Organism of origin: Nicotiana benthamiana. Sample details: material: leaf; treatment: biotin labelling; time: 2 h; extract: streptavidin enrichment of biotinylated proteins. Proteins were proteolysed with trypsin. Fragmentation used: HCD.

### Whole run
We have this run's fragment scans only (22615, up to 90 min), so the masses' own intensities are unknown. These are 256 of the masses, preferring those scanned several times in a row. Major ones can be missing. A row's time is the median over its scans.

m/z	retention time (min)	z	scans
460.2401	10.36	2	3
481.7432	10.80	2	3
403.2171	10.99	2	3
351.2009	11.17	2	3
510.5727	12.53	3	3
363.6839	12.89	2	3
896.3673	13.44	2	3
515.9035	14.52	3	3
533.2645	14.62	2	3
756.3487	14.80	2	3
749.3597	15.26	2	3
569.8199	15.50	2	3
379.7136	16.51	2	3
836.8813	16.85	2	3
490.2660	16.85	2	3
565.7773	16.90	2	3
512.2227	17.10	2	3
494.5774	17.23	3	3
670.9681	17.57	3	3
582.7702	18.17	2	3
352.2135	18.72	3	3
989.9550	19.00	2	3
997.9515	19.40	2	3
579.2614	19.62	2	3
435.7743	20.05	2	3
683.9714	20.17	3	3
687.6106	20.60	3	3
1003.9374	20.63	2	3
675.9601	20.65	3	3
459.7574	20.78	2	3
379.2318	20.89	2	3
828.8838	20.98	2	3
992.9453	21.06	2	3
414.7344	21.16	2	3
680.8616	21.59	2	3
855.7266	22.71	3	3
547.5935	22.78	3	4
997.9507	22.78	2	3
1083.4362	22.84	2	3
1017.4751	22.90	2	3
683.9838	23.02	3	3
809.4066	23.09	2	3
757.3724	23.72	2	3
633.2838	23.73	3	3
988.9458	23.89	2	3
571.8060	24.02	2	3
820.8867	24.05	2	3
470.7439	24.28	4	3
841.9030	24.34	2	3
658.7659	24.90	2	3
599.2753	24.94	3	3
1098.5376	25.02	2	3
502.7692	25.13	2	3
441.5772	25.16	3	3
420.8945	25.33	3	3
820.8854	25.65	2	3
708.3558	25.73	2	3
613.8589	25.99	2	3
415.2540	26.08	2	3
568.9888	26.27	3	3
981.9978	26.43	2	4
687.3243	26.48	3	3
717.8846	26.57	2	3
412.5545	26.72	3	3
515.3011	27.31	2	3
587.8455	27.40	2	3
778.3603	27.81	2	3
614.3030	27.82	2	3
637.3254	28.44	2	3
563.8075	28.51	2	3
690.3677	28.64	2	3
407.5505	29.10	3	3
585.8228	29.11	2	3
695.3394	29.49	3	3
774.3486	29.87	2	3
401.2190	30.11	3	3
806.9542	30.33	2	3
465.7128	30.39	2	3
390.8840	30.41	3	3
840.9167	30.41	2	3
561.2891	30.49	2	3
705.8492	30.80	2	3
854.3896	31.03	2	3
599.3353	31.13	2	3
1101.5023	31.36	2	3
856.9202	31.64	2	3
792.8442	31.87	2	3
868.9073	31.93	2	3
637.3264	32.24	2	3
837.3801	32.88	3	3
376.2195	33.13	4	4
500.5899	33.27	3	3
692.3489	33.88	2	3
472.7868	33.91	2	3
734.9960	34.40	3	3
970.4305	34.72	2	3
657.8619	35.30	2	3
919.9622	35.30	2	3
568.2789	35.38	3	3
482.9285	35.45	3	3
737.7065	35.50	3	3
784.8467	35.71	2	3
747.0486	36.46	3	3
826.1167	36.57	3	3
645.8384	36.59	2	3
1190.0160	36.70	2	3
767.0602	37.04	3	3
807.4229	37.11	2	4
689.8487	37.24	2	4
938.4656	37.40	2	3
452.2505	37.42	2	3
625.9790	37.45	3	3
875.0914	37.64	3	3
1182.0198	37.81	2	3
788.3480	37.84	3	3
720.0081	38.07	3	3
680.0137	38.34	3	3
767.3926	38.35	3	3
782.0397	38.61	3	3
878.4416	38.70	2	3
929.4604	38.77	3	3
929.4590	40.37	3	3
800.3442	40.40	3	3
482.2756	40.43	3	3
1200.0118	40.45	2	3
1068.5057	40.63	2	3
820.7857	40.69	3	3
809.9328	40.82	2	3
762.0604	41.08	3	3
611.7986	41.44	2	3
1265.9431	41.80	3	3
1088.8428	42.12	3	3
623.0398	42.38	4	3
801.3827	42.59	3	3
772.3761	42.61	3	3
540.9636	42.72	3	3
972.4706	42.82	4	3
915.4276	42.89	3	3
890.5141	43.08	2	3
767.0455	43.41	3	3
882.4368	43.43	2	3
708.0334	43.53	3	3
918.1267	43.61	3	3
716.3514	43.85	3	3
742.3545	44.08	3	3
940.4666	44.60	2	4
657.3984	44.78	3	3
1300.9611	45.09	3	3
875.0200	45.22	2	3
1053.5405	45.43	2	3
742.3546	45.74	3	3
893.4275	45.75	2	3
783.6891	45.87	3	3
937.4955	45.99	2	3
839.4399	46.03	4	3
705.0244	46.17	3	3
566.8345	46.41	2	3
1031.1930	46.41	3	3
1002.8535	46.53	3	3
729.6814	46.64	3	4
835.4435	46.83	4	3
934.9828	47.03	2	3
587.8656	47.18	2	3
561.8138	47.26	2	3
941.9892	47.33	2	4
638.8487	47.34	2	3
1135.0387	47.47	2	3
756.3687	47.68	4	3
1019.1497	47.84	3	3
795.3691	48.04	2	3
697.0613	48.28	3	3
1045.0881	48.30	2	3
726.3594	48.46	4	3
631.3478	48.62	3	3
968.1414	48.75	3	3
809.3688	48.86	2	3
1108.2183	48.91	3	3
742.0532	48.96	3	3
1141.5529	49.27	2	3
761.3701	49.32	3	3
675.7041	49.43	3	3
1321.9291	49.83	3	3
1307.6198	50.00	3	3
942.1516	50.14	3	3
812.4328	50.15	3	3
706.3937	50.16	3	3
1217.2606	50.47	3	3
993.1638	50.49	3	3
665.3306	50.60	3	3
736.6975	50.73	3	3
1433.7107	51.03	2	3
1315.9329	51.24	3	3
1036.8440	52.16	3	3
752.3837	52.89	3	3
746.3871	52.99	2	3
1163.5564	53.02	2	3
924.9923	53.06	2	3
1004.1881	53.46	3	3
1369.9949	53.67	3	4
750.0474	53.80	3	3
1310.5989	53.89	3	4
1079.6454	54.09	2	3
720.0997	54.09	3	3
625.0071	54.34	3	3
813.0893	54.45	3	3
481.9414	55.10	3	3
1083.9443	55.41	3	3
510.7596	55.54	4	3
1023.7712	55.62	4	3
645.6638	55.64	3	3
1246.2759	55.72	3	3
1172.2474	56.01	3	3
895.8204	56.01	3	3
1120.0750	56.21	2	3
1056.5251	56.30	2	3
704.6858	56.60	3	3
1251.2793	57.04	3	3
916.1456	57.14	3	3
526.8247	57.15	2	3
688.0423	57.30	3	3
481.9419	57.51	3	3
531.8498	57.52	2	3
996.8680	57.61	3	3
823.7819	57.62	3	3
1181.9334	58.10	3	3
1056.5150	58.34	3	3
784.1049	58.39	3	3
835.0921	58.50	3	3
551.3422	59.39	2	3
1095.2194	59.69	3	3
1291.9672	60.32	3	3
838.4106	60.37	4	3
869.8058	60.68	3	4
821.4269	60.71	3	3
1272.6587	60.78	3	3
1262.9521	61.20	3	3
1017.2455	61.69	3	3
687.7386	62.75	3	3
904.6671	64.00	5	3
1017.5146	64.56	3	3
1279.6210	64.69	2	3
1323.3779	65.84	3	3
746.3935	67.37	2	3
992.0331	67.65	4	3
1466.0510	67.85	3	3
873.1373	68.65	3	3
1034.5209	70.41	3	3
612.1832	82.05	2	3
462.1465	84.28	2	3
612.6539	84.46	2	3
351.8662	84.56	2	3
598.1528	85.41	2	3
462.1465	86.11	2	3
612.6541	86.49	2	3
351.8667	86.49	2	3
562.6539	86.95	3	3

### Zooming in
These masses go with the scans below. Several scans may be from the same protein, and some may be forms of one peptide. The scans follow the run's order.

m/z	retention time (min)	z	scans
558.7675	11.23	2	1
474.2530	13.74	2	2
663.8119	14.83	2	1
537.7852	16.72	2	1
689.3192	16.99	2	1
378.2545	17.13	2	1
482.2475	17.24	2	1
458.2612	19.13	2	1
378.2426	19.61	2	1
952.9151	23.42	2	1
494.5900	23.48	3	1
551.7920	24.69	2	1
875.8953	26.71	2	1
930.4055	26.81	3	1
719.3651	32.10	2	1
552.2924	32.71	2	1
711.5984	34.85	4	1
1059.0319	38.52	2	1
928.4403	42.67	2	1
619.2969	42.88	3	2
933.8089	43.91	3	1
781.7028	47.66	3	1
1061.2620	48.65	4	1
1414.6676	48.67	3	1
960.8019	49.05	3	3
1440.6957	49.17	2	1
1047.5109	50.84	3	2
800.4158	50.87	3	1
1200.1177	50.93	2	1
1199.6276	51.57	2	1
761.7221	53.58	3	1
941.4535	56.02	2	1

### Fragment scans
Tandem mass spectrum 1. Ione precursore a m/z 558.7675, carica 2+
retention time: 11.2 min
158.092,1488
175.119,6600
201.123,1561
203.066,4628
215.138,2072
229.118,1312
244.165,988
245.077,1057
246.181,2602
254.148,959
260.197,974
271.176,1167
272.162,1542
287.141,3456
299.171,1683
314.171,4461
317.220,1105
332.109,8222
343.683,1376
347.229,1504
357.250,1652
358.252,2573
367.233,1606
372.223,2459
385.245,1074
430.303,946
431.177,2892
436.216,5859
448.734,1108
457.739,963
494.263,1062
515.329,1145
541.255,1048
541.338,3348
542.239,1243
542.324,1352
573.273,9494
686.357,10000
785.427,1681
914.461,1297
What each peak is: 175.119 is y1 +R | 436.216 is y4 +SSS | 573.273 is y5 +H | 287.141 is y5^2 | 686.357 is y6 +L | 343.683 is y6^2 | 785.427 is y7 +V | 914.461 is y8 +E | 457.739 is y8^2 | 203.066 is b2 +SD | 332.109 is b3 +E | 431.177 is b4 +V | 158.092 is y1-NH3 | 448.734 is y8-H2O^2 | 201.123 is internal EV-CO | 229.118 is internal EV | 245.077 is internal DE
Sequence: SDEVLHSSSR
Reliability: confident, 99%
Alternative assignments: none

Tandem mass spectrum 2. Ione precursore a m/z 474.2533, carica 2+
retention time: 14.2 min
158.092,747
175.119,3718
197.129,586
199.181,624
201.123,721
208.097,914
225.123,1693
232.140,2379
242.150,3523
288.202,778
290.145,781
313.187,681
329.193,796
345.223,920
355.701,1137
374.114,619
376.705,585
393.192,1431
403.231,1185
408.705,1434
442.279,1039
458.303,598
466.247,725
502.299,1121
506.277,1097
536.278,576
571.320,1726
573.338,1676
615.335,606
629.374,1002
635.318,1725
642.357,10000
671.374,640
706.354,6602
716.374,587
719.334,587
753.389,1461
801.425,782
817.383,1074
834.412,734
What each peak is: 175.119 is y1 +R | 393.192 is y3 +AM[Oxidation] | 506.277 is y4 +I | 635.318 is y5 +E | 706.354 is y6 +A | 834.412 is y7 +Q | 242.150 is b2 +LQ | 313.187 is b3 +A | 158.092 is y1-NH3 | 329.193 is y3-CH4SO | 442.279 is y4-CH4SO | 571.320 is y5-CH4SO | 642.357 is y6-CH4SO | 817.383 is y7-NH3 | 408.705 is y7-H2O^2 | 225.123 is b2-NH3
Sequence: LQAEIAM[Oxidation]R
Reliability: confident, 99%
Alternative assignments: none

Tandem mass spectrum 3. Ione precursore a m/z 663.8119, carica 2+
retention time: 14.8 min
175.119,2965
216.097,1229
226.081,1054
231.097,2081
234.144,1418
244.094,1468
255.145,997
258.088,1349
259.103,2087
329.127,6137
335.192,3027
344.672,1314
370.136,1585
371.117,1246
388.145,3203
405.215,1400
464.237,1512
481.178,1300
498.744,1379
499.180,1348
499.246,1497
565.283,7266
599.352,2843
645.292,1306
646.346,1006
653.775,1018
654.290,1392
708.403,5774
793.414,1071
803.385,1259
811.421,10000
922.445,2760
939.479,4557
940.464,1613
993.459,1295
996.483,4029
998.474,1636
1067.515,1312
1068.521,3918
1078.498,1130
What each peak is: 234.144 is y2 +SK | 335.192 is y3 +T | 464.237 is y4 +E | 565.283 is y5 +T | 811.421 is y7 +FV | 939.479 is y8 +Q | 1068.521 is y9 +E | 259.103 is b3 +SGN | 388.145 is b4 +E | 646.346 is y6-H2O | 793.414 is y7-H2O | 922.445 is y8-NH3 | 370.136 is b4-H2O | 371.117 is b4-NH3 | 499.180 is b5-NH3 | 216.097 is internal NE-CO | 226.081 is internal NE-H2O | 231.097 is internal TE | 244.094 is internal NE
Sequence: SGNEQFVTETSK
Reliability: confident, 99%
Alternative assignments: none

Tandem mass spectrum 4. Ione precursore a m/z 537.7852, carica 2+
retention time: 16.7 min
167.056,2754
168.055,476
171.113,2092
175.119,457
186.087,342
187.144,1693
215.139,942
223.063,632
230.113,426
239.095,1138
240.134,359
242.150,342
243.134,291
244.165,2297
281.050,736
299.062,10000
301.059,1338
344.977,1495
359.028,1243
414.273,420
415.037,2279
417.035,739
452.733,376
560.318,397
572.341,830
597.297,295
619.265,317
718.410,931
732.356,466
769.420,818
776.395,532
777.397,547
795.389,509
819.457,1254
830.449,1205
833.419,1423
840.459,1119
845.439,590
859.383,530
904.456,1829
What each peak is: 244.165 is y2 +PK | 414.273 is y4 +GL | 572.341 is y6 +SA | 776.395 is y8 +GM[Oxidation] | 833.419 is y9 +G | 904.456 is y10 +A | 452.733 is y10^2 | 171.113 is b2 +GI | 242.150 is b3 +A | 769.420 is y9-CH4SO | 840.459 is y10-CH4SO | 597.297 is b8-CH4SO | 186.087 is internal AGG
Sequence: GIAGGM[Oxidation]SAGLPK
Reliability: confident, 99%
Alternative assignments: none

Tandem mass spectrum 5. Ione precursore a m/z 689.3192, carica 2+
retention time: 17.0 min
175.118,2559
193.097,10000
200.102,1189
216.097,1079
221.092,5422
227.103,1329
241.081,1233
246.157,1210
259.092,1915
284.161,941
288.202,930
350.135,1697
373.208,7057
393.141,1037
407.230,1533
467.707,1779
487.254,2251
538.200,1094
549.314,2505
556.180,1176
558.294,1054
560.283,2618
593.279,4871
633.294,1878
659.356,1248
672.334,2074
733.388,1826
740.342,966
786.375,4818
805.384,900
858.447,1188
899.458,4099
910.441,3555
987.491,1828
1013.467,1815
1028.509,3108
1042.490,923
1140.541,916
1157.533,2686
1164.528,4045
What each peak is: 373.208 is y3 +PEK | 487.254 is y4 +N | 558.294 is y5 +A | 672.334 is y6 +N | 786.375 is y7 +N | 899.458 is y8 +L | 1028.509 is y9 +E | 1157.533 is y10 +E | 221.092 is b2 +GY | 350.135 is b3 +E | 193.097 is a2 | 227.103 is internal PE | 241.081 is internal EE-H2O | 259.092 is internal EE
Sequence: GYEELNNANPEK
Reliability: confident, 99%
Alternative assignments: none

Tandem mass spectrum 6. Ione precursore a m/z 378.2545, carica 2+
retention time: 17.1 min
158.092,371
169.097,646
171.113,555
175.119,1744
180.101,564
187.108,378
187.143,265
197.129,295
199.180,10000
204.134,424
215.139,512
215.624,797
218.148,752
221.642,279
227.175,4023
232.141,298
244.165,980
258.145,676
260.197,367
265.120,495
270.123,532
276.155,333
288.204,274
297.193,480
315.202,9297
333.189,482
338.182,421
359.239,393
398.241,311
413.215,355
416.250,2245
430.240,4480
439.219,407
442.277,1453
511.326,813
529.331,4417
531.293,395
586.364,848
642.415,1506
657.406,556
What each peak is: 218.148 is y2 +AK | 315.202 is y3 +P | 416.250 is y4 +T | 529.331 is y5 +I | 642.415 is y6 +I | 227.175 is b2 +LI | 297.193 is y3-H2O | 398.241 is y4-H2O | 511.326 is y5-H2O | 199.180 is a2 | 169.097 is internal PA | 187.143 is internal IT-CO | 197.129 is internal IT-H2O | 215.139 is internal IT
Sequence: LIITPAK
Reliability: confident, 99%
Alternative assignments: none

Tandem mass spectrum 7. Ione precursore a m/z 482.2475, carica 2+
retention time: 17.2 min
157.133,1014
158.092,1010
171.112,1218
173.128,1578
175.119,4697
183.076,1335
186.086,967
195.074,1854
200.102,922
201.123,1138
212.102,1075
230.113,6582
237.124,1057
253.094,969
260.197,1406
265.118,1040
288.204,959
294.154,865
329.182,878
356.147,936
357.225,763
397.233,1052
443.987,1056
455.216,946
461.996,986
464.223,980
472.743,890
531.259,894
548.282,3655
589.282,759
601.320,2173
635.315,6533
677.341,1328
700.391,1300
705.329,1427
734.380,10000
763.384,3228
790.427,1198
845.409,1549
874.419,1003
What each peak is: 175.119 is y1 +R | 548.282 is y4 +PFE | 635.315 is y5 +S | 734.380 is y6 +V | 230.113 is b2 +TQ | 329.182 is b3 +V | 158.092 is y1-NH3 | 531.259 is y4-NH3 | 845.409 is y7-NH3 | 212.102 is b2-H2O
Sequence: TQVSPFER
Reliability: confident, 99%
Alternative assignments: none

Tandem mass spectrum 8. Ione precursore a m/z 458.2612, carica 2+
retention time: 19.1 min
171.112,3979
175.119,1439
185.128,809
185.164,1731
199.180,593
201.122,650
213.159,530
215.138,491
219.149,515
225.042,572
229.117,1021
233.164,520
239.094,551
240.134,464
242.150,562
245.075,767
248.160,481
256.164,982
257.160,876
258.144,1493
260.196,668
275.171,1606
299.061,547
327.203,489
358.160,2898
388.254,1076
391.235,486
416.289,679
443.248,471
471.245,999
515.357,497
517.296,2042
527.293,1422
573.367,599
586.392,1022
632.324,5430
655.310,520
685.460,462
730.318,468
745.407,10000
What each peak is: 275.171 is y2 +QK | 388.254 is y3 +L | 517.296 is y4 +E | 632.324 is y5 +D | 745.407 is y6 +I | 171.112 is b2 +AV | 257.160 is y2-H2O | 258.144 is y2-NH3 | 185.164 is internal VI-CO | 201.122 is internal ID-CO | 213.159 is internal VI | 229.117 is internal ID | 242.150 is internal LQ | 245.075 is internal DE | 358.160 is internal IDE | 471.245 is internal IDEL
Sequence: AVIDELQK
Reliability: possible, 50%
Alternative assignments: AVLDELQK [possible, 50%]
Mass alone cannot separate the I and L versions.

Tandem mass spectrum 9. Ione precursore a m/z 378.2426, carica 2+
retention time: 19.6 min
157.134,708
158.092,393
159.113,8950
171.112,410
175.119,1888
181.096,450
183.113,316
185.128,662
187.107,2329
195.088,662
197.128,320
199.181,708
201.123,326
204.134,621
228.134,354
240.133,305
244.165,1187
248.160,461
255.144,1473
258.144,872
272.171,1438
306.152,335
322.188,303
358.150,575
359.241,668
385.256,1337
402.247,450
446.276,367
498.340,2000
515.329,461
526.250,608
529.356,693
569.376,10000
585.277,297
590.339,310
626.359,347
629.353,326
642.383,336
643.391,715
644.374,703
What each peak is: 175.119 is y1 +R | 272.171 is y2 +P | 385.256 is y3 +I | 498.340 is y4 +L | 569.376 is y5 +A | 187.107 is b2 +SV | 258.144 is b3 +A | 158.092 is y1-NH3 | 255.144 is y2-NH3 | 240.133 is b3-H2O | 159.113 is a2 | 157.134 is internal AL-CO | 171.112 is internal VA | 185.128 is internal AL
Sequence: SVALIPR
Reliability: confident, 98%
Alternative assignments: none

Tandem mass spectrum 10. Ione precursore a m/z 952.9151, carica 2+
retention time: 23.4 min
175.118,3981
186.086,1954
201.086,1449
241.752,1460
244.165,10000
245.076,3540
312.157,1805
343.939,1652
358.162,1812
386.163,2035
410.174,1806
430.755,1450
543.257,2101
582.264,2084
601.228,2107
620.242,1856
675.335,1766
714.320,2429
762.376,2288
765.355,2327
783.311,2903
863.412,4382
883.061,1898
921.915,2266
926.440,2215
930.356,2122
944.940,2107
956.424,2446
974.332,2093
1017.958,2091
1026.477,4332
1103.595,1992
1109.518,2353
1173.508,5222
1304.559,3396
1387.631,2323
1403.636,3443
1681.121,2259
What each peak is: 244.165 is y2 +PK | 675.335 is y7 | 762.376 is y8 +S | 863.412 is y9 +T | 1026.477 is y10 +Y | 1173.508 is y11 +M[Oxidation] | 1387.631 is y13 +TI | 245.076 is b2 +ED | 358.162 is b3 +I | 1109.518 is y11-CH4SO | 601.228 is b5-H2O | 714.320 is b6-H2O
Sequence: EDIC[Carbamidomethyl]TIM[Oxidation]YTSGTTGDPK
Reliability: confident, 99%
Alternative assignments: none

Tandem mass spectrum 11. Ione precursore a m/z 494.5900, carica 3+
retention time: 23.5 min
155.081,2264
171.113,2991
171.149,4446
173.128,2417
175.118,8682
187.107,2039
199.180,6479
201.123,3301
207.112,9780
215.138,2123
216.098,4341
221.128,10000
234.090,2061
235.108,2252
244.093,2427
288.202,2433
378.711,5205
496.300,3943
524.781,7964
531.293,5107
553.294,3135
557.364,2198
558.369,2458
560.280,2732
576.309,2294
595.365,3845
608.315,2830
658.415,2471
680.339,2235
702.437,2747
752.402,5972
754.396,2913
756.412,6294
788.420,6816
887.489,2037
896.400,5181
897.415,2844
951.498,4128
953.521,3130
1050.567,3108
What each peak is: 175.118 is y1 +R | 496.300 is y4 +ALH | 595.365 is y5 +V | 953.521 is y9 | 1050.567 is y10 +P | 576.309 is y11^2 +T | 171.113 is b2 +GL
Sequence: GLC[Carbamidomethyl]TPGDSVVALHR
Reliability: confident, 99%
Alternative assignments: none

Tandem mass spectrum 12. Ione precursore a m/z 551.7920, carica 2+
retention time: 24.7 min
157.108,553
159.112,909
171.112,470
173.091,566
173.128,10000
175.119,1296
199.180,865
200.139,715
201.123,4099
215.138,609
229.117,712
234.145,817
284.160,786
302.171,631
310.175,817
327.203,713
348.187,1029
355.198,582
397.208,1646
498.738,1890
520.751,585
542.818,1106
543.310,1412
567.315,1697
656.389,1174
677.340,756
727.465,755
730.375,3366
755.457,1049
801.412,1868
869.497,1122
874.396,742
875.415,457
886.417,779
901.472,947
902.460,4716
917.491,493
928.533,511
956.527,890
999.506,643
What each peak is: 310.175 is y2 +YK | 397.208 is y3 +S | 567.315 is y5 +GI | 284.160 is y5^2 | 730.375 is y6 +Y | 801.412 is y7 +A | 902.460 is y8 +T | 201.123 is b2 +SL | 302.171 is b3 +T | 355.198 is b4-H2O | 173.128 is a2 | 171.112 is internal GI | 173.091 is internal TA | 215.138 is internal LT
Sequence: SLTAYGISYK
Reliability: confident, 99%
Alternative assignments: none
Likely co-fragmented peptide: RPFAAIVGGSK, charge 2, m/z 551.82; its peaks: 234.145 is y2 | 348.187 is y4 | 656.389 is b6 | 755.457 is b7 | 869.497 is b9 | 956.527 is b10

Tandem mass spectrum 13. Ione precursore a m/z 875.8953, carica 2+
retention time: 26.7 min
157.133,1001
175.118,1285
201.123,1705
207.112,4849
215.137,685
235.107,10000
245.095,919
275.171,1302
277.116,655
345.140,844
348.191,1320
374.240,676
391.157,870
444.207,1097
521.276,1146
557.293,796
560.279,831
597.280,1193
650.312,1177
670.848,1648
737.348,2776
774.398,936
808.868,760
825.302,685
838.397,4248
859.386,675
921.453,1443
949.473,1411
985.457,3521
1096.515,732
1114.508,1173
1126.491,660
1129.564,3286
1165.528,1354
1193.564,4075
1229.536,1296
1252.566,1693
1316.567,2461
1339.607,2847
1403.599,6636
What each peak is: 275.171 is y3 +GAK | 374.240 is y4 +V | 521.276 is y5 +M[Oxidation] | 650.312 is y6 +E | 737.348 is y7 +S | 838.397 is y8 +T | 985.457 is y9 +F | 1114.508 is y10 +E | 1229.536 is y11 +D | 1316.567 is y12 +S | 1403.599 is y13 +S | 235.107 is b2 +YA | 348.191 is b3 +I | 201.123 is y2-NH3 | 774.398 is y8-CH4SO | 1252.566 is y12-CH4SO | 1339.607 is y13-CH4SO | 207.112 is a2 | 277.116 is internal EF
Sequence: YAISSDEFTSEM[Oxidation]VGAK
Reliability: confident, 99%
Alternative assignments: none

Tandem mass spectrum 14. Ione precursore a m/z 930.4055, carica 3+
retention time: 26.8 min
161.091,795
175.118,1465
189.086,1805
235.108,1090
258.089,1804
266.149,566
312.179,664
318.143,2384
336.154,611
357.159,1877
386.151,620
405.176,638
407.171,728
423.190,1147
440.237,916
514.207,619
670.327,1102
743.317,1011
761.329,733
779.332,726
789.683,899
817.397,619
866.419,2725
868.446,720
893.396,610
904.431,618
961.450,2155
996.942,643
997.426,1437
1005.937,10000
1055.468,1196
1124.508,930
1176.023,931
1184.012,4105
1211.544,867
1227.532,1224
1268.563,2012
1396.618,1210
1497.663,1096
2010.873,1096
What each peak is: no assignments
Sequence: unknown

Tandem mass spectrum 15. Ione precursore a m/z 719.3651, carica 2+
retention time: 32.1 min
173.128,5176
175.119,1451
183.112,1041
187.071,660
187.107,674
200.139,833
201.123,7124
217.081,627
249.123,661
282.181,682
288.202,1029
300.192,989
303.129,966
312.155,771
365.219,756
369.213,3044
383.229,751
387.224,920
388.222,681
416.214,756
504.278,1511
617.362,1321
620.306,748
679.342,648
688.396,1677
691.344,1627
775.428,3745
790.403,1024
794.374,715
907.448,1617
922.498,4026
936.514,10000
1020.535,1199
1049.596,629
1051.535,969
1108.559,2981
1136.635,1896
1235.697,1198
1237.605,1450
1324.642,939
What each peak is: 175.119 is y1 +R | 288.202 is y2 +I | 504.278 is y4 +SE | 617.362 is y5 +L | 688.396 is y6 +A | 775.428 is y7 +S | 388.222 is y7^2 | 922.498 is y8 +F | 1051.535 is y9 +E | 1108.559 is y10 +G | 1237.605 is y11 +E | 1324.642 is y12 +S | 201.123 is b2 +LS | 183.112 is b2-H2O | 312.155 is b3-H2O | 173.128 is a2 | 187.071 is internal EG | 217.081 is internal SE
Sequence: LSEGEFSALSEIR
Reliability: confident, 99%
Alternative assignments: none

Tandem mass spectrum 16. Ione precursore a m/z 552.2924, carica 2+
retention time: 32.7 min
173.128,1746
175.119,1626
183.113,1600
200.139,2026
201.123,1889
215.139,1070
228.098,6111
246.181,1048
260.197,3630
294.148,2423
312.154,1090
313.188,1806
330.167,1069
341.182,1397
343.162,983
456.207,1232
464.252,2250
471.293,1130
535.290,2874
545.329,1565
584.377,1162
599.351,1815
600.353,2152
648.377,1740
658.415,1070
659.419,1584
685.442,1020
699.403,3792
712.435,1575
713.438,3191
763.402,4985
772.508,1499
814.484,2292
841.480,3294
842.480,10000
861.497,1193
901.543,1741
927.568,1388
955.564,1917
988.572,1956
What each peak is: 294.148 is y2 +M[Oxidation]K | 464.252 is y4 +GI | 535.290 is y5 +A | 648.377 is y6 +I | 763.402 is y7 +D | 228.098 is b2 +[Acetyl]-AN | 341.182 is b3 +I | 456.207 is b4 +D | 471.293 is y5-CH4SO | 584.377 is y6-CH4SO | 699.403 is y7-CH4SO | 313.188 is a3 | 343.162 is internal NID
Sequence: [Acetyl]-ANIDIAGIM[Oxidation]K
Reliability: confident, 99%
Alternative assignments: none

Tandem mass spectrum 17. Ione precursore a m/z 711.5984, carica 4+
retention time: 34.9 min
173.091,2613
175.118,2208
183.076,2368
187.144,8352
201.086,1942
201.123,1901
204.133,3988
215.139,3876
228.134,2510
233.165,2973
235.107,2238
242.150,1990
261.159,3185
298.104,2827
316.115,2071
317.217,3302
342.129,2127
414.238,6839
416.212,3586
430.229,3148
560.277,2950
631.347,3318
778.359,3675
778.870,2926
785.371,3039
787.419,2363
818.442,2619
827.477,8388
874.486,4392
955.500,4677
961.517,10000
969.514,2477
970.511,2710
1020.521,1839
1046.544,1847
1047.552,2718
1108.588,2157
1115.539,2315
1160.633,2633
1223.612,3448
What each peak is: 416.212 is y4 | 787.419 is y7 +GWK | 955.500 is y9 +PA | 1115.539 is y10 +C[Carbamidomethyl] | 778.359 is y14^2 | 215.139 is b2 +TL | 414.238 is b4 +QA | 818.442 is b7 +LQY | 187.144 is a2 | 342.129 is internal PDE
Sequence: TLQALQYVQENPDEVC[Carbamidomethyl]PAGWKPGDK
Reliability: probable, 90%
Alternative assignments: none
Likely co-fragmented peptide: EADFSTDDLILGK, charge 2, m/z 712.35; its peaks: 201.086 is b2 | 204.133 is y2 | 316.115 is b3 | 317.217 is y3 | 874.486 is y8 | 961.517 is y9 | 1108.588 is y10 | 1223.612 is y11

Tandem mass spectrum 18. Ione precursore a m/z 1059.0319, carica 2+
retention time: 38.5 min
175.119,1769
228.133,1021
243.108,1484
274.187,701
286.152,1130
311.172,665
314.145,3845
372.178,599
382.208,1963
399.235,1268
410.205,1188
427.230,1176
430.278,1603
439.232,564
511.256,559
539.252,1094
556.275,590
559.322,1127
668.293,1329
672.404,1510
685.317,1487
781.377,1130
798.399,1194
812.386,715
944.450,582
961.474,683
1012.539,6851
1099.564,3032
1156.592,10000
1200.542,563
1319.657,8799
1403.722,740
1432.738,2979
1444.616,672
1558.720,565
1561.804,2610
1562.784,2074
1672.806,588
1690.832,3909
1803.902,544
What each peak is: 175.119 is y1 +R | 274.187 is y2 +V | 430.278 is y4 +GV | 559.322 is y5 +E | 672.404 is y6 +I | 1012.539 is y9 +PQD | 1099.564 is y10 +S | 1156.592 is y11 +G | 1319.657 is y12 +Y | 1432.738 is y13 +L | 1561.804 is y14 +E | 1690.832 is y15 +E | 1803.902 is y16 +I | 243.108 is b3 +AGN | 314.145 is b4 +A | 427.230 is b5 +I | 556.275 is b6 +E | 685.317 is b7 +E | 798.399 is b8 +L | 961.474 is b9 +Y | 1558.720 is b15 | 1672.806 is y15-H2O | 410.205 is b5-NH3 | 539.252 is b6-NH3 | 668.293 is b7-NH3 | 781.377 is b8-NH3 | 944.450 is b9-NH3 | 286.152 is a4 | 399.235 is a5 | 372.178 is internal IEE
Sequence: AGNAIEELYGSPQDIEGVVR
Reliability: confident, 99%
Alternative assignments: none

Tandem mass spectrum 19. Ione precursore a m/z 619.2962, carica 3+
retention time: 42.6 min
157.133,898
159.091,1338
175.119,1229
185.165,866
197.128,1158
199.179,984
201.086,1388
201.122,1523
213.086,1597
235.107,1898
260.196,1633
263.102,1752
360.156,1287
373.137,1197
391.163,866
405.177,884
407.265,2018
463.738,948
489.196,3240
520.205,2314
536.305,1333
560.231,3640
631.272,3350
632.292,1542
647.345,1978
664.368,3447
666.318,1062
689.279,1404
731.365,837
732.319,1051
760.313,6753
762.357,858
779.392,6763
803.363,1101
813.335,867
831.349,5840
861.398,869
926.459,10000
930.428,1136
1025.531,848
What each peak is: 260.196 is y2 +IK | 407.265 is y3 +F | 536.305 is y4 +E | 664.368 is y5 +Q | 779.392 is y6 +D | 926.459 is y7 +F | 463.738 is y7^2 | 1025.531 is y8 +V | 560.231 is b5 | 631.272 is b6 +A | 760.313 is b7 +E | 831.349 is b8 +A | 930.428 is b9 +V | 647.345 is y5-NH3 | 762.357 is y6-NH3 | 813.335 is b8-H2O | 732.319 is a7 | 201.086 is internal EA | 213.086 is internal PD | 235.107 is internal DF-CO | 263.102 is internal DF | 360.156 is internal PDF | 373.137 is internal DQE | 391.163 is internal FDQ | 405.177 is internal QEF | 489.196 is internal PDFE | 520.205 is internal FDQE | 689.279 is internal PDFEAE
Sequence: APDFEAEAVFDQEFIK
Reliability: confident, 99%
Alternative assignments: none

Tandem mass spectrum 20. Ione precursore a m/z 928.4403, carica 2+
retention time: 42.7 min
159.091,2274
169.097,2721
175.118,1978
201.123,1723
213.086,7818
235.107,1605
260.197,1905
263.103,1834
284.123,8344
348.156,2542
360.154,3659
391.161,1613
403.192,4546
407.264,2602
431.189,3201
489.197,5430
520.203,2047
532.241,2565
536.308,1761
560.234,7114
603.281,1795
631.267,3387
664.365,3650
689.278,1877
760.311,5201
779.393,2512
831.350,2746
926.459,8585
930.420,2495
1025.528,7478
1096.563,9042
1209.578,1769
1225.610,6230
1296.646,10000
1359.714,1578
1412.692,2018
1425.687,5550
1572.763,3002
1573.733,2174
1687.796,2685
The same neutral mass as scan 19, in a different charge state and at about the same time. Shared peaks include that scan's b9, y2, y3, y4, y5, y6, y7 and y8.
What each peak is: 260.197 is y2 +IK | 407.264 is y3 +F | 536.308 is y4 +E | 664.365 is y5 +Q | 779.393 is y6 +D | 926.459 is y7 +F | 1025.528 is y8 +V | 1096.563 is y9 +A | 1225.610 is y10 +E | 1296.646 is y11 +A | 1425.687 is y12 +E | 1572.763 is y13 +F | 1687.796 is y14 +D | 169.097 is b2 +AP | 284.123 is b3 +D | 431.189 is b4 +F | 560.234 is b5 +E | 631.267 is b6 +A | 760.311 is b7 +E | 831.350 is b8 +A | 930.420 is b9 +V | 532.241 is a5 | 603.281 is a6 | 213.086 is internal PD | 235.107 is internal DF-CO | 263.103 is internal DF | 348.156 is internal FEA | 360.154 is internal PDF | 391.161 is internal FDQ | 489.197 is internal PDFE | 520.203 is internal FDQE | 689.278 is internal PDFEAE
Sequence: APDFEAEAVFDQEFIK
Reliability: confident, 99%
Alternative assignments: none

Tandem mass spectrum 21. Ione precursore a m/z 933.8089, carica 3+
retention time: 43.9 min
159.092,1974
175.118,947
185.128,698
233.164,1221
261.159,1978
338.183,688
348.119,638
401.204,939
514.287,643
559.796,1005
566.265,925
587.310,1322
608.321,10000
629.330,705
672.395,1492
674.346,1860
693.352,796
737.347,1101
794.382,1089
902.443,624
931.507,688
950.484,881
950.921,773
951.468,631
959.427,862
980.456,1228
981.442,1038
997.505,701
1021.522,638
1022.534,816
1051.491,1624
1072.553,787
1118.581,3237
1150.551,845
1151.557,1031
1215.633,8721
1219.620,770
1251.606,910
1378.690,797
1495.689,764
What each peak is: 587.310 is y6 | 674.346 is y7 +S | 950.484 is y9 +YL | 1021.522 is y10 +A | 1118.581 is y11 +P | 559.796 is y11^2 | 1215.633 is y12 +P | 608.321 is y12^2 | 1378.690 is y13 +Y | 185.128 is b2 +LA | 401.204 is b4 +TD | 514.287 is b5 +I | 902.443 is b9 | 1072.553 is b11 +LG | 1219.620 is b12 +F | 997.505 is b10-H2O | 629.330 is internal PPAYLS | 1022.534 is y10 iso1
Sequence: LATDITADTLGFTTYPPAYLSPQASGK
Reliability: confident, 99%
Alternative assignments: none

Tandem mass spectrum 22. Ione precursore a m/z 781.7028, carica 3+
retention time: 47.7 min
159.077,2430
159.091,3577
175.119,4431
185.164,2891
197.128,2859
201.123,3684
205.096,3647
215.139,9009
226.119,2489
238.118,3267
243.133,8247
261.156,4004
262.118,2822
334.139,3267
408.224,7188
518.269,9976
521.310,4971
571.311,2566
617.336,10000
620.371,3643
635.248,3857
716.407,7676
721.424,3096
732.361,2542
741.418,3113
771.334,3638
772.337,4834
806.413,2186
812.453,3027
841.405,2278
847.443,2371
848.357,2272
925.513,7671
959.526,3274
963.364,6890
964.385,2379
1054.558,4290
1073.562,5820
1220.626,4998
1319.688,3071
What each peak is: 261.156 is y2 +NK | 408.224 is y3 +F | 521.310 is y4 +I | 620.371 is y5 +V | 721.424 is y6 +T | 925.513 is y8 +GF | 1054.558 is y9 +E | 205.096 is b2 +FG | 334.139 is b3 +E | 635.248 is b5 +WD | 848.357 is b7 +VN | 159.091 is immonium W
Sequence: FGEWDVNDPASAEGFTVIFNK
Reliability: confident, 99%
Alternative assignments: none
Likely co-fragmented peptide: VVM[Oxidation]ASDLLALTM[Oxidation]LKPPGEFGADIVVGSAQR, charge 4, m/z 780.16; its peaks: 175.119 is y1 | 518.269 is y5 | 617.336 is y6 | 716.407 is y7 | 732.361 is b7

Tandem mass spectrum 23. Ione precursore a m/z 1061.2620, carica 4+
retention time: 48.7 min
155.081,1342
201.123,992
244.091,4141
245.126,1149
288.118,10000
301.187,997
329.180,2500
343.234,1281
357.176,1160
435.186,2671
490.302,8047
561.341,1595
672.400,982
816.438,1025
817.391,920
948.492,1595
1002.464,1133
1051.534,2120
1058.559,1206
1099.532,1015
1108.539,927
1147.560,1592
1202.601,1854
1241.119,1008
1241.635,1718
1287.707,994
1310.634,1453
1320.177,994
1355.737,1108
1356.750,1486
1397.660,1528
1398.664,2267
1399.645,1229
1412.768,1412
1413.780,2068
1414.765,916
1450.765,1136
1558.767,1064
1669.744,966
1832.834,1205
What each peak is: 490.302 is y4 | 561.341 is y5 +A | 948.492 is y8 +NC[Carbamidomethyl]L | 1310.634 is y11 +C[Carbamidomethyl]TT | 1397.660 is y12 +S | 1669.744 is y15 +SNA | 244.091 is b3 +GAD | 357.176 is b4 +I | 1558.767 is b15 | 329.180 is a4 | 1398.664 is y12 iso1
Sequence: GADIPTYVVGVNEQDYSHEVANIVSNASC[Carbamidomethyl]TTNC[Carbamidomethyl]LAPFVK picked at isotope +2
Reliability: possible, 45%
Alternative assignments: GADIPTYVVGVNEQDYSHEVAN[Deamidated]IVSNASC[Carbamidomethyl]TTNC[Carbamidomethyl]LAPFVK picked at isotope +1 [unlikely, 10%]
A deamidated peptide is hard to tell from a heavier isotope of the unmodified one.

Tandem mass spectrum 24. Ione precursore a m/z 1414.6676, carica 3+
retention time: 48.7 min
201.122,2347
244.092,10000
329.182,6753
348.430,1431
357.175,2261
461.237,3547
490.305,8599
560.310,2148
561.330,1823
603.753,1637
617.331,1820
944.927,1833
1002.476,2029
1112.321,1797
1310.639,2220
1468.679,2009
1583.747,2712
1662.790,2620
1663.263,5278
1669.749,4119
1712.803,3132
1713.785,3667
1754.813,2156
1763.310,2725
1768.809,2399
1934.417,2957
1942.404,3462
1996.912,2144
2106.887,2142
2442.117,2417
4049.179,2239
What each peak is: 490.305 is y4 | 561.330 is y5 +A | 1310.639 is y11 | 1468.679 is y13 +AS | 1669.749 is y15 +SN | 1768.809 is y16 +V | 1663.263 is y30^2 | 1712.803 is y31^2 +V | 244.092 is b3 +GAD | 357.175 is b4 +I | 1934.417 is y35-NH3^2 | 329.182 is a4 | 461.237 is internal PTYV | 560.310 is internal PTYVV | 617.331 is internal PTYVVG
Sequence: GADIPTYVVGVN[Deamidated]EQDYSHEVANIVSNASC[Carbamidomethyl]TTNC[Carbamidomethyl]LAPFVK picked at isotope +1
Reliability: possible, 40%
Alternative assignments: GADIPTYVVGVNEQDYSHEVAN[Deamidated]IVSNASC[Carbamidomethyl]TTNC[Carbamidomethyl]LAPFVK picked at isotope +1 [unlikely, 35%]; GADIPTYVVGVNEQ[Deamidated]DYSHEVANIVSNASC[Carbamidomethyl]TTNC[Carbamidomethyl]LAPFVK picked at isotope +1 [unlikely, 10%]

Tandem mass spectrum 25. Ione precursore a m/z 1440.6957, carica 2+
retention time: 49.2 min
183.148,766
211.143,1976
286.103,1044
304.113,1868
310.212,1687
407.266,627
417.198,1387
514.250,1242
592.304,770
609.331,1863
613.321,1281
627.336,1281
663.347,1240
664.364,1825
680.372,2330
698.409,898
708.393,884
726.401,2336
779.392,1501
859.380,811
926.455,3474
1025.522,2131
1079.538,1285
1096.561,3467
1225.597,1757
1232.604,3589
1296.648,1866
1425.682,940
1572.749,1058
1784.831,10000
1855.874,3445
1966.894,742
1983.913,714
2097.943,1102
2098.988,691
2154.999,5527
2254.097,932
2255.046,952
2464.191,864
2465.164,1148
Compared with scan 19, the neutral mass is about 1024.51 Da heavier. Shared peaks include scan 19's y3, y5, y6 and y7. Shifted by that mass: scan 19's b7 to 1784.831 (b17 here), b8 to 1855.874 (b18 here).
What each peak is: 407.266 is y3 +FIK | 664.364 is y5 +QE | 779.392 is y6 +D | 926.455 is y7 +F | 1225.597 is y10 +EAV | 1296.648 is y11 +A | 1425.682 is y12 +E | 1572.749 is y13 +F | 1983.913 is y17 | 2097.943 is y18 +N | 2154.999 is y19 +G | 2254.097 is y20 +V | 2464.191 is y22 +PL | 1232.604 is y22^2 | 304.113 is b3 +SSE | 417.198 is b4 +L | 514.250 is b5 +P | 627.336 is b6 +L | 726.401 is b7 +V | 1025.522 is b10 +GNQ | 1096.561 is b11 +A | 1784.831 is b17 | 1855.874 is b18 +A | 1966.894 is y17-NH3 | 286.103 is b3-H2O | 609.331 is b6-H2O | 708.393 is b7-H2O | 1079.538 is b11-NH3 | 698.409 is a7 | 183.148 is internal LP-CO | 211.143 is internal LP | 310.212 is internal PLV
Sequence: SSELPLVGNQAPDFEAEAVFDQEFIK
Reliability: confident, 99%
Alternative assignments: none

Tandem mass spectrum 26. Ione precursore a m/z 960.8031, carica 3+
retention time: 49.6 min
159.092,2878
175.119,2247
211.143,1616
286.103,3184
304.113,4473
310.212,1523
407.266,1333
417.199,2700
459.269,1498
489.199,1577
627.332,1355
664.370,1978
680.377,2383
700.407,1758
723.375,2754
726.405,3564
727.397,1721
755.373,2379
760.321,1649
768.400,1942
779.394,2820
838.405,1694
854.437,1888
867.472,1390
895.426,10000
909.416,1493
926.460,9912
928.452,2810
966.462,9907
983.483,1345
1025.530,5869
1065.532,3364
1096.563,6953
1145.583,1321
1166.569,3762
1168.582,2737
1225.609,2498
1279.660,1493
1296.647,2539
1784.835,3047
The same neutral mass as scan 25, at another charge and at about the same time. Recurring here: that scan's b11, b17, y3, y5, y6, y7, y10 and y11.
What each peak is: 407.266 is y3 +FIK | 664.370 is y5 +QE | 779.394 is y6 +D | 926.460 is y7 +F | 1225.609 is y10 +EAV | 1296.647 is y11 +A | 928.452 is y16^2 | 304.113 is b3 +SSE | 417.199 is b4 +L | 627.332 is b6 +PL | 726.405 is b7 +V | 1025.530 is b10 +GNQ | 1096.563 is b11 +A | 1784.835 is b17 | 286.103 is b3-H2O | 211.143 is internal LP | 310.212 is internal PLV | 489.199 is internal PDFE
Sequence: SSELPLVGNQAPDFEAEAVFDQEFIK
Reliability: confident, 99%
Alternative assignments: none

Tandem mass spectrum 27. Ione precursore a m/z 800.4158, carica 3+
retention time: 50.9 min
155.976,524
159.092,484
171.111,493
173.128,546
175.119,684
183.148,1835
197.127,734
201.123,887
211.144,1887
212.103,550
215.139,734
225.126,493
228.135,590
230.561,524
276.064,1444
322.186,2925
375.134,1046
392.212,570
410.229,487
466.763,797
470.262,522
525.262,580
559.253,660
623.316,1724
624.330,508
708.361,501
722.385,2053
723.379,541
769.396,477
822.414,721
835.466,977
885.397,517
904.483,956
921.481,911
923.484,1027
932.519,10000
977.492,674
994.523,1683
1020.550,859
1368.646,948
What each peak is: 175.119 is y1 +R | 322.186 is y2 +F | 623.316 is y5 +SVD | 722.385 is y6 +V | 835.466 is y7 +L | 932.519 is y8 +P | 466.763 is y8^2 | 525.262 is b6 | 923.484 is b10 | 994.523 is b11 +A | 1368.646 is b14 +VC[Carbamidomethyl]D | 977.492 is b11-NH3 | 171.111 is internal GI | 183.148 is internal PL-CO | 197.127 is internal VP | 211.144 is internal PL | 276.064 is internal C[Carbamidomethyl]D | 375.134 is internal VC[Carbamidomethyl]D
Sequence: AADGPLN[Deamidated]GILAVC[Carbamidomethyl]DVPLVSVDFR
Reliability: likely, 80%
Alternative assignments: none

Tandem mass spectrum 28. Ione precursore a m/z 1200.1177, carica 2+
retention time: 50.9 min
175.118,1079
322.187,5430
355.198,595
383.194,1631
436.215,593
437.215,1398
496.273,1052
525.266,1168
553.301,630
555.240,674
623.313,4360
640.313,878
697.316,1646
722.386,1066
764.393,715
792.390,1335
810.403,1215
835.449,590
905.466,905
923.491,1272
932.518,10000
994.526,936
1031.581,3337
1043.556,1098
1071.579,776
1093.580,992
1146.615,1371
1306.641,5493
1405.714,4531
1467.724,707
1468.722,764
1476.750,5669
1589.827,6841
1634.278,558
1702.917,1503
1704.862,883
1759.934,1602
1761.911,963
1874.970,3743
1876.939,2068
What each peak is: 175.118 is y1 +R | 322.187 is y2 +F | 437.215 is y3 +D | 623.313 is y5 +SV | 722.386 is y6 +V | 932.518 is y8 +PL | 1031.581 is y9 +V | 1146.615 is y10 +D | 1306.641 is y11 +C[Carbamidomethyl] | 1405.714 is y12 +V | 1476.750 is y13 +A | 1589.827 is y14 +L | 1702.917 is y15 +I | 1759.934 is y16 +G | 1874.970 is y17 +N[Deamidated] | 1071.579 is y20^2 +GPL | 525.266 is b6 | 697.316 is b8 +N[Deamidated]G | 810.403 is b9 +I | 923.491 is b10 +L | 994.526 is b11 +A | 1093.580 is b12 +V | 1467.724 is b15 +C[Carbamidomethyl]DV | 792.390 is b9-H2O | 905.466 is b10-H2O | 383.194 is internal DGPL | 496.273 is internal PLN[Deamidated]GI | 1468.722 is b15 iso1
Sequence: AADGPLN[Deamidated]GILAVC[Carbamidomethyl]DVPLVSVDFR
Reliability: confident, 99%
Alternative assignments: none

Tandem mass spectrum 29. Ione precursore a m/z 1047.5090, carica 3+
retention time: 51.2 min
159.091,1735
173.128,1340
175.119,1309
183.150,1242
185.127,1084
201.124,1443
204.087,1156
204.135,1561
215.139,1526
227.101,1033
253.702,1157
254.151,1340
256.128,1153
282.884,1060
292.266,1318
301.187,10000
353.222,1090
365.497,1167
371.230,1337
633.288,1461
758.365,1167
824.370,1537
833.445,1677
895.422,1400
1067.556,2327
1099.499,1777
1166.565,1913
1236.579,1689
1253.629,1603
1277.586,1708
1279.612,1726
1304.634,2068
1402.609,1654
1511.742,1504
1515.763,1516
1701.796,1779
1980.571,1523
What each peak is: no assignments
Sequence: unassigned

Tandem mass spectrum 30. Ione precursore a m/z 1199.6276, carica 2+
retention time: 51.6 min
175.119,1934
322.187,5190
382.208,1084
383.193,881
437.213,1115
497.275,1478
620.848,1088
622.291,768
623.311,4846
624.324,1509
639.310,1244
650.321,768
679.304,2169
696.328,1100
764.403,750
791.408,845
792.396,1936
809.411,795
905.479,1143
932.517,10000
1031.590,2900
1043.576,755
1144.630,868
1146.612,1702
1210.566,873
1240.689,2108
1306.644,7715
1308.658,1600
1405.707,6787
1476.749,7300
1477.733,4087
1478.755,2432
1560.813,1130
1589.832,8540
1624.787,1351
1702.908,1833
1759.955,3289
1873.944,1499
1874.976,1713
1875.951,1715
Relative to scan 28, the neutral mass is about 0.98 Da lighter. The peaks in common include that scan's y9, y10, y11, y12, y13, y14, y15 and y16. Moved by the same mass: that scan's b8 to 696.328, b9 to 809.411.
What each peak is: 175.119 is y1 +R | 322.187 is y2 +F | 437.213 is y3 +D | 623.311 is y5 +SV | 932.517 is y8 +PLV | 1031.590 is y9 +V | 1146.612 is y10 +D | 1306.644 is y11 +C[Carbamidomethyl] | 1405.707 is y12 +V | 1476.749 is y13 +A | 1589.832 is y14 +L | 1702.908 is y15 +I | 1759.955 is y16 +G | 639.310 is b7 | 696.328 is b8 +G | 809.411 is b9 +I | 679.304 is b8-NH3 | 791.408 is b9-H2O | 792.396 is b9-NH3 | 905.479 is b10-NH3 | 382.208 is internal GPLN | 383.193 is internal DGPL
Sequence: AADGPLNGILAVC[Carbamidomethyl]DVPLVSVDFR
Reliability: confident, 99%
Alternative assignments: none

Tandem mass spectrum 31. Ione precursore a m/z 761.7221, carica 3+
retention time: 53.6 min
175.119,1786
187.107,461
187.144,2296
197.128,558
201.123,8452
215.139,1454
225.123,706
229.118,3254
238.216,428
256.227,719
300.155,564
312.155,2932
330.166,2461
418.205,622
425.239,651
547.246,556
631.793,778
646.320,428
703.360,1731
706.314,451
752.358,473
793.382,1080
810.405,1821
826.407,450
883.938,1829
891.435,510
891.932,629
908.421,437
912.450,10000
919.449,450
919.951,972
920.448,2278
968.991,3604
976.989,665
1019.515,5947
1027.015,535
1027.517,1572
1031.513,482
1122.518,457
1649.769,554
What each peak is: no assignments
Sequence: no confident match

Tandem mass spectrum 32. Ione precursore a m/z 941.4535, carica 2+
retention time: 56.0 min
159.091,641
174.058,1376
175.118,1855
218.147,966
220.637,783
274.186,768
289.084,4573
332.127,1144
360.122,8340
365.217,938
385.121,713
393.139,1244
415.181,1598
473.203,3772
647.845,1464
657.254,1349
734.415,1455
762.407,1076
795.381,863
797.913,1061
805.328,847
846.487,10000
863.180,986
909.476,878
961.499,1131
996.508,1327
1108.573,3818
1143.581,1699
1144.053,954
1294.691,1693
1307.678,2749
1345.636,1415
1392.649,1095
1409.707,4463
What each peak is: 218.147 is y2 +AK | 365.217 is y3 +F | 846.487 is y7 | 961.499 is y8 +D | 1108.573 is y9 +F | 1294.691 is y11 +SV | 647.845 is y11^2 | 1409.707 is y12 +D | 174.058 is b1 +[Acetyl]-M | 289.084 is b2 +D | 360.122 is b3 +A | 473.203 is b4 +L | 657.254 is b6-H2O | 332.127 is a3 | 415.181 is internal DALD
Sequence: [Acetyl]-MDALDSVFDPLRDFAK
Reliability: confident, 99%
Alternative assignments: none

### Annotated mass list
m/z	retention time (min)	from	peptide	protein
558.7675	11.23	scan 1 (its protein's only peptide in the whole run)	SDEVLHSSSR	Phosphoenolpyruvate carboxylase (A0A1U7VJ78) (rests on one peptide)
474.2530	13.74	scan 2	LQAEIAM[Oxidation]R	D-glycerate 3-kinase, chloroplastic (A0A1U7XQG9)
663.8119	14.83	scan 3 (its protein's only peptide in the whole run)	SGNEQFVTETSK	Dolichyl-diphosphooligosaccharide--protein glycosyltransferase 48 kDa subunit (A0A1U7YNN8) (rests on one peptide)
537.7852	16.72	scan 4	GIAGGM[Oxidation]SAGLPK	50S ribosomal protein L15, chloroplastic (A0A1U7YWT3)
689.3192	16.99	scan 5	GYEELNNANPEK	alpha-glucan, water dikinase (A0A1U7W5M0)
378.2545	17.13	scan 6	LIITPAK	glycine--tRNA ligase (A0A1U7WKT7)
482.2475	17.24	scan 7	TQVSPFER	UGT73A24
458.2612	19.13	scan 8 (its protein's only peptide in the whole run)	AVIDELQK (I or L uncertain)	3-ketoacyl-CoA synthase (A0A1U7VJI1) (rests on one peptide)
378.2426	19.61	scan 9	SVALIPR	NIA1 (or a close relative)
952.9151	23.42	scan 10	EDIC[Carbamidomethyl]TIM[Oxidation]YTSGTTGDPK	Long-chain-fatty-acid--CoA ligase (A0A1U7WKG5)
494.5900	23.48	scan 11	GLC[Carbamidomethyl]TPGDSVVALHR	a variant or close relative of Pyruvate kinase (A0A1U7WKB6)
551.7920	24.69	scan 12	SLTAYGISYK	glycine--tRNA ligase (A0A1U7WKT7)
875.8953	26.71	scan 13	YAISSDEFTSEM[Oxidation]VGAK	alpha-glucan, water dikinase (A0A1U7W5M0)
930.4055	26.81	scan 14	not assigned	-
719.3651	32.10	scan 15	LSEGEFSALSEIR	alpha-glucan, water dikinase (A0A1U7W5M0)
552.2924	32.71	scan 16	[Acetyl]-ANIDIAGIM[Oxidation]K	Pyruvate kinase (A0A1U7WKB6)
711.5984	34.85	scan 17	TLQALQYVQENPDEVC[Carbamidomethyl]PAGWKPGDK	a variant or close relative of thioredoxin-dependent peroxiredoxin (A0A1U7VIR8)
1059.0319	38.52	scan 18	AGNAIEELYGSPQDIEGVVR	alpha-glucan, water dikinase (A0A1U7W5M0)
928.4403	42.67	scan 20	APDFEAEAVFDQEFIK	thioredoxin-dependent peroxiredoxin (A0A1U7VIR8)
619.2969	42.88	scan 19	APDFEAEAVFDQEFIK	thioredoxin-dependent peroxiredoxin (A0A1U7VIR8)
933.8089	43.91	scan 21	LATDITADTLGFTTYPPAYLSPQASGK	GDSL esterase/lipase APG (A0A1U7V4T1)
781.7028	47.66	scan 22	FGEWDVNDPASAEGFTVIFNK	Protein NOI4-like (A0A1S4B268)
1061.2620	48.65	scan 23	GADIPTYVVGVNEQDYSHEVANIVSNASC[Carbamidomethyl]TTNC[Carbamidomethyl]LAPFVK picked at isotope +2 (only a guess)	Glyceraldehyde-3-phosphate dehydrogenase (A0A1S4AE99), if the peptide is right
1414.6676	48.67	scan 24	GADIPTYVVGVN[Deamidated]EQDYSHEVANIVSNASC[Carbamidomethyl]TTNC[Carbamidomethyl]LAPFVK picked at isotope +1 (uncertain)	Glyceraldehyde-3-phosphate dehydrogenase (A0A1S4AE99)
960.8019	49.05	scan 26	SSELPLVGNQAPDFEAEAVFDQEFIK	thioredoxin-dependent peroxiredoxin (A0A1U7VIR8)
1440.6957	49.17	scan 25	SSELPLVGNQAPDFEAEAVFDQEFIK	thioredoxin-dependent peroxiredoxin (A0A1U7VIR8)
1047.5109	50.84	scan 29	not assigned	-
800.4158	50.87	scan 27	AADGPLN[Deamidated]GILAVC[Carbamidomethyl]DVPLVSVDFR (uncertain)	Glyceraldehyde-3-phosphate dehydrogenase (A0A1S4AE99), if the peptide is right
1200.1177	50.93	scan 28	AADGPLN[Deamidated]GILAVC[Carbamidomethyl]DVPLVSVDFR	Glyceraldehyde-3-phosphate dehydrogenase (A0A1S4AE99)
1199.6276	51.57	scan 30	AADGPLNGILAVC[Carbamidomethyl]DVPLVSVDFR	Glyceraldehyde-3-phosphate dehydrogenase (A0A1S4AE99)
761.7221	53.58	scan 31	not assigned	-
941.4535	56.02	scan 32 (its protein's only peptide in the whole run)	[Acetyl]-MDALDSVFDPLRDFAK	Uncharacterized protein LOC104246785 (A0A1U7YA27) (rests on one peptide)

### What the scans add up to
- Scans 5, 13, 15 and 18: 4 peptides of alpha-glucan, water dikinase (LOC104225269, A0A1U7W5M0, Nicotiana sylvestris). These scans cover residues 906-917, 1178-1193, 1244-1256 and 1464-1483 of its 1496 residues.
- Scans 6 and 12: 2 peptides of glycine--tRNA ligase (LOC104229619, A0A1U7WKT7, Nicotiana sylvestris). These scans cover residues 389-395 and 536-545 of its 621 residues.
- Scans 11 and 16: 2 peptides of Pyruvate kinase (LOC104225052, A0A1U7WKB6, Nicotiana sylvestris) or of its close relatives.
- Scans 17, 19, 20, 25 and 26: 3 peptides of thioredoxin-dependent peroxiredoxin (LOC104217636, A0A1U7VIR8, Nicotiana sylvestris) or of its close relatives.
- Scans 24, 28 and 30: 2 peptides of Glyceraldehyde-3-phosphate dehydrogenase (LOC107796678, A0A1S4AE99, Nicotiana tabacum). These scans cover residues 209-247 and 350-372 of its 449 residues. Scans 23 and 27 may belong here too.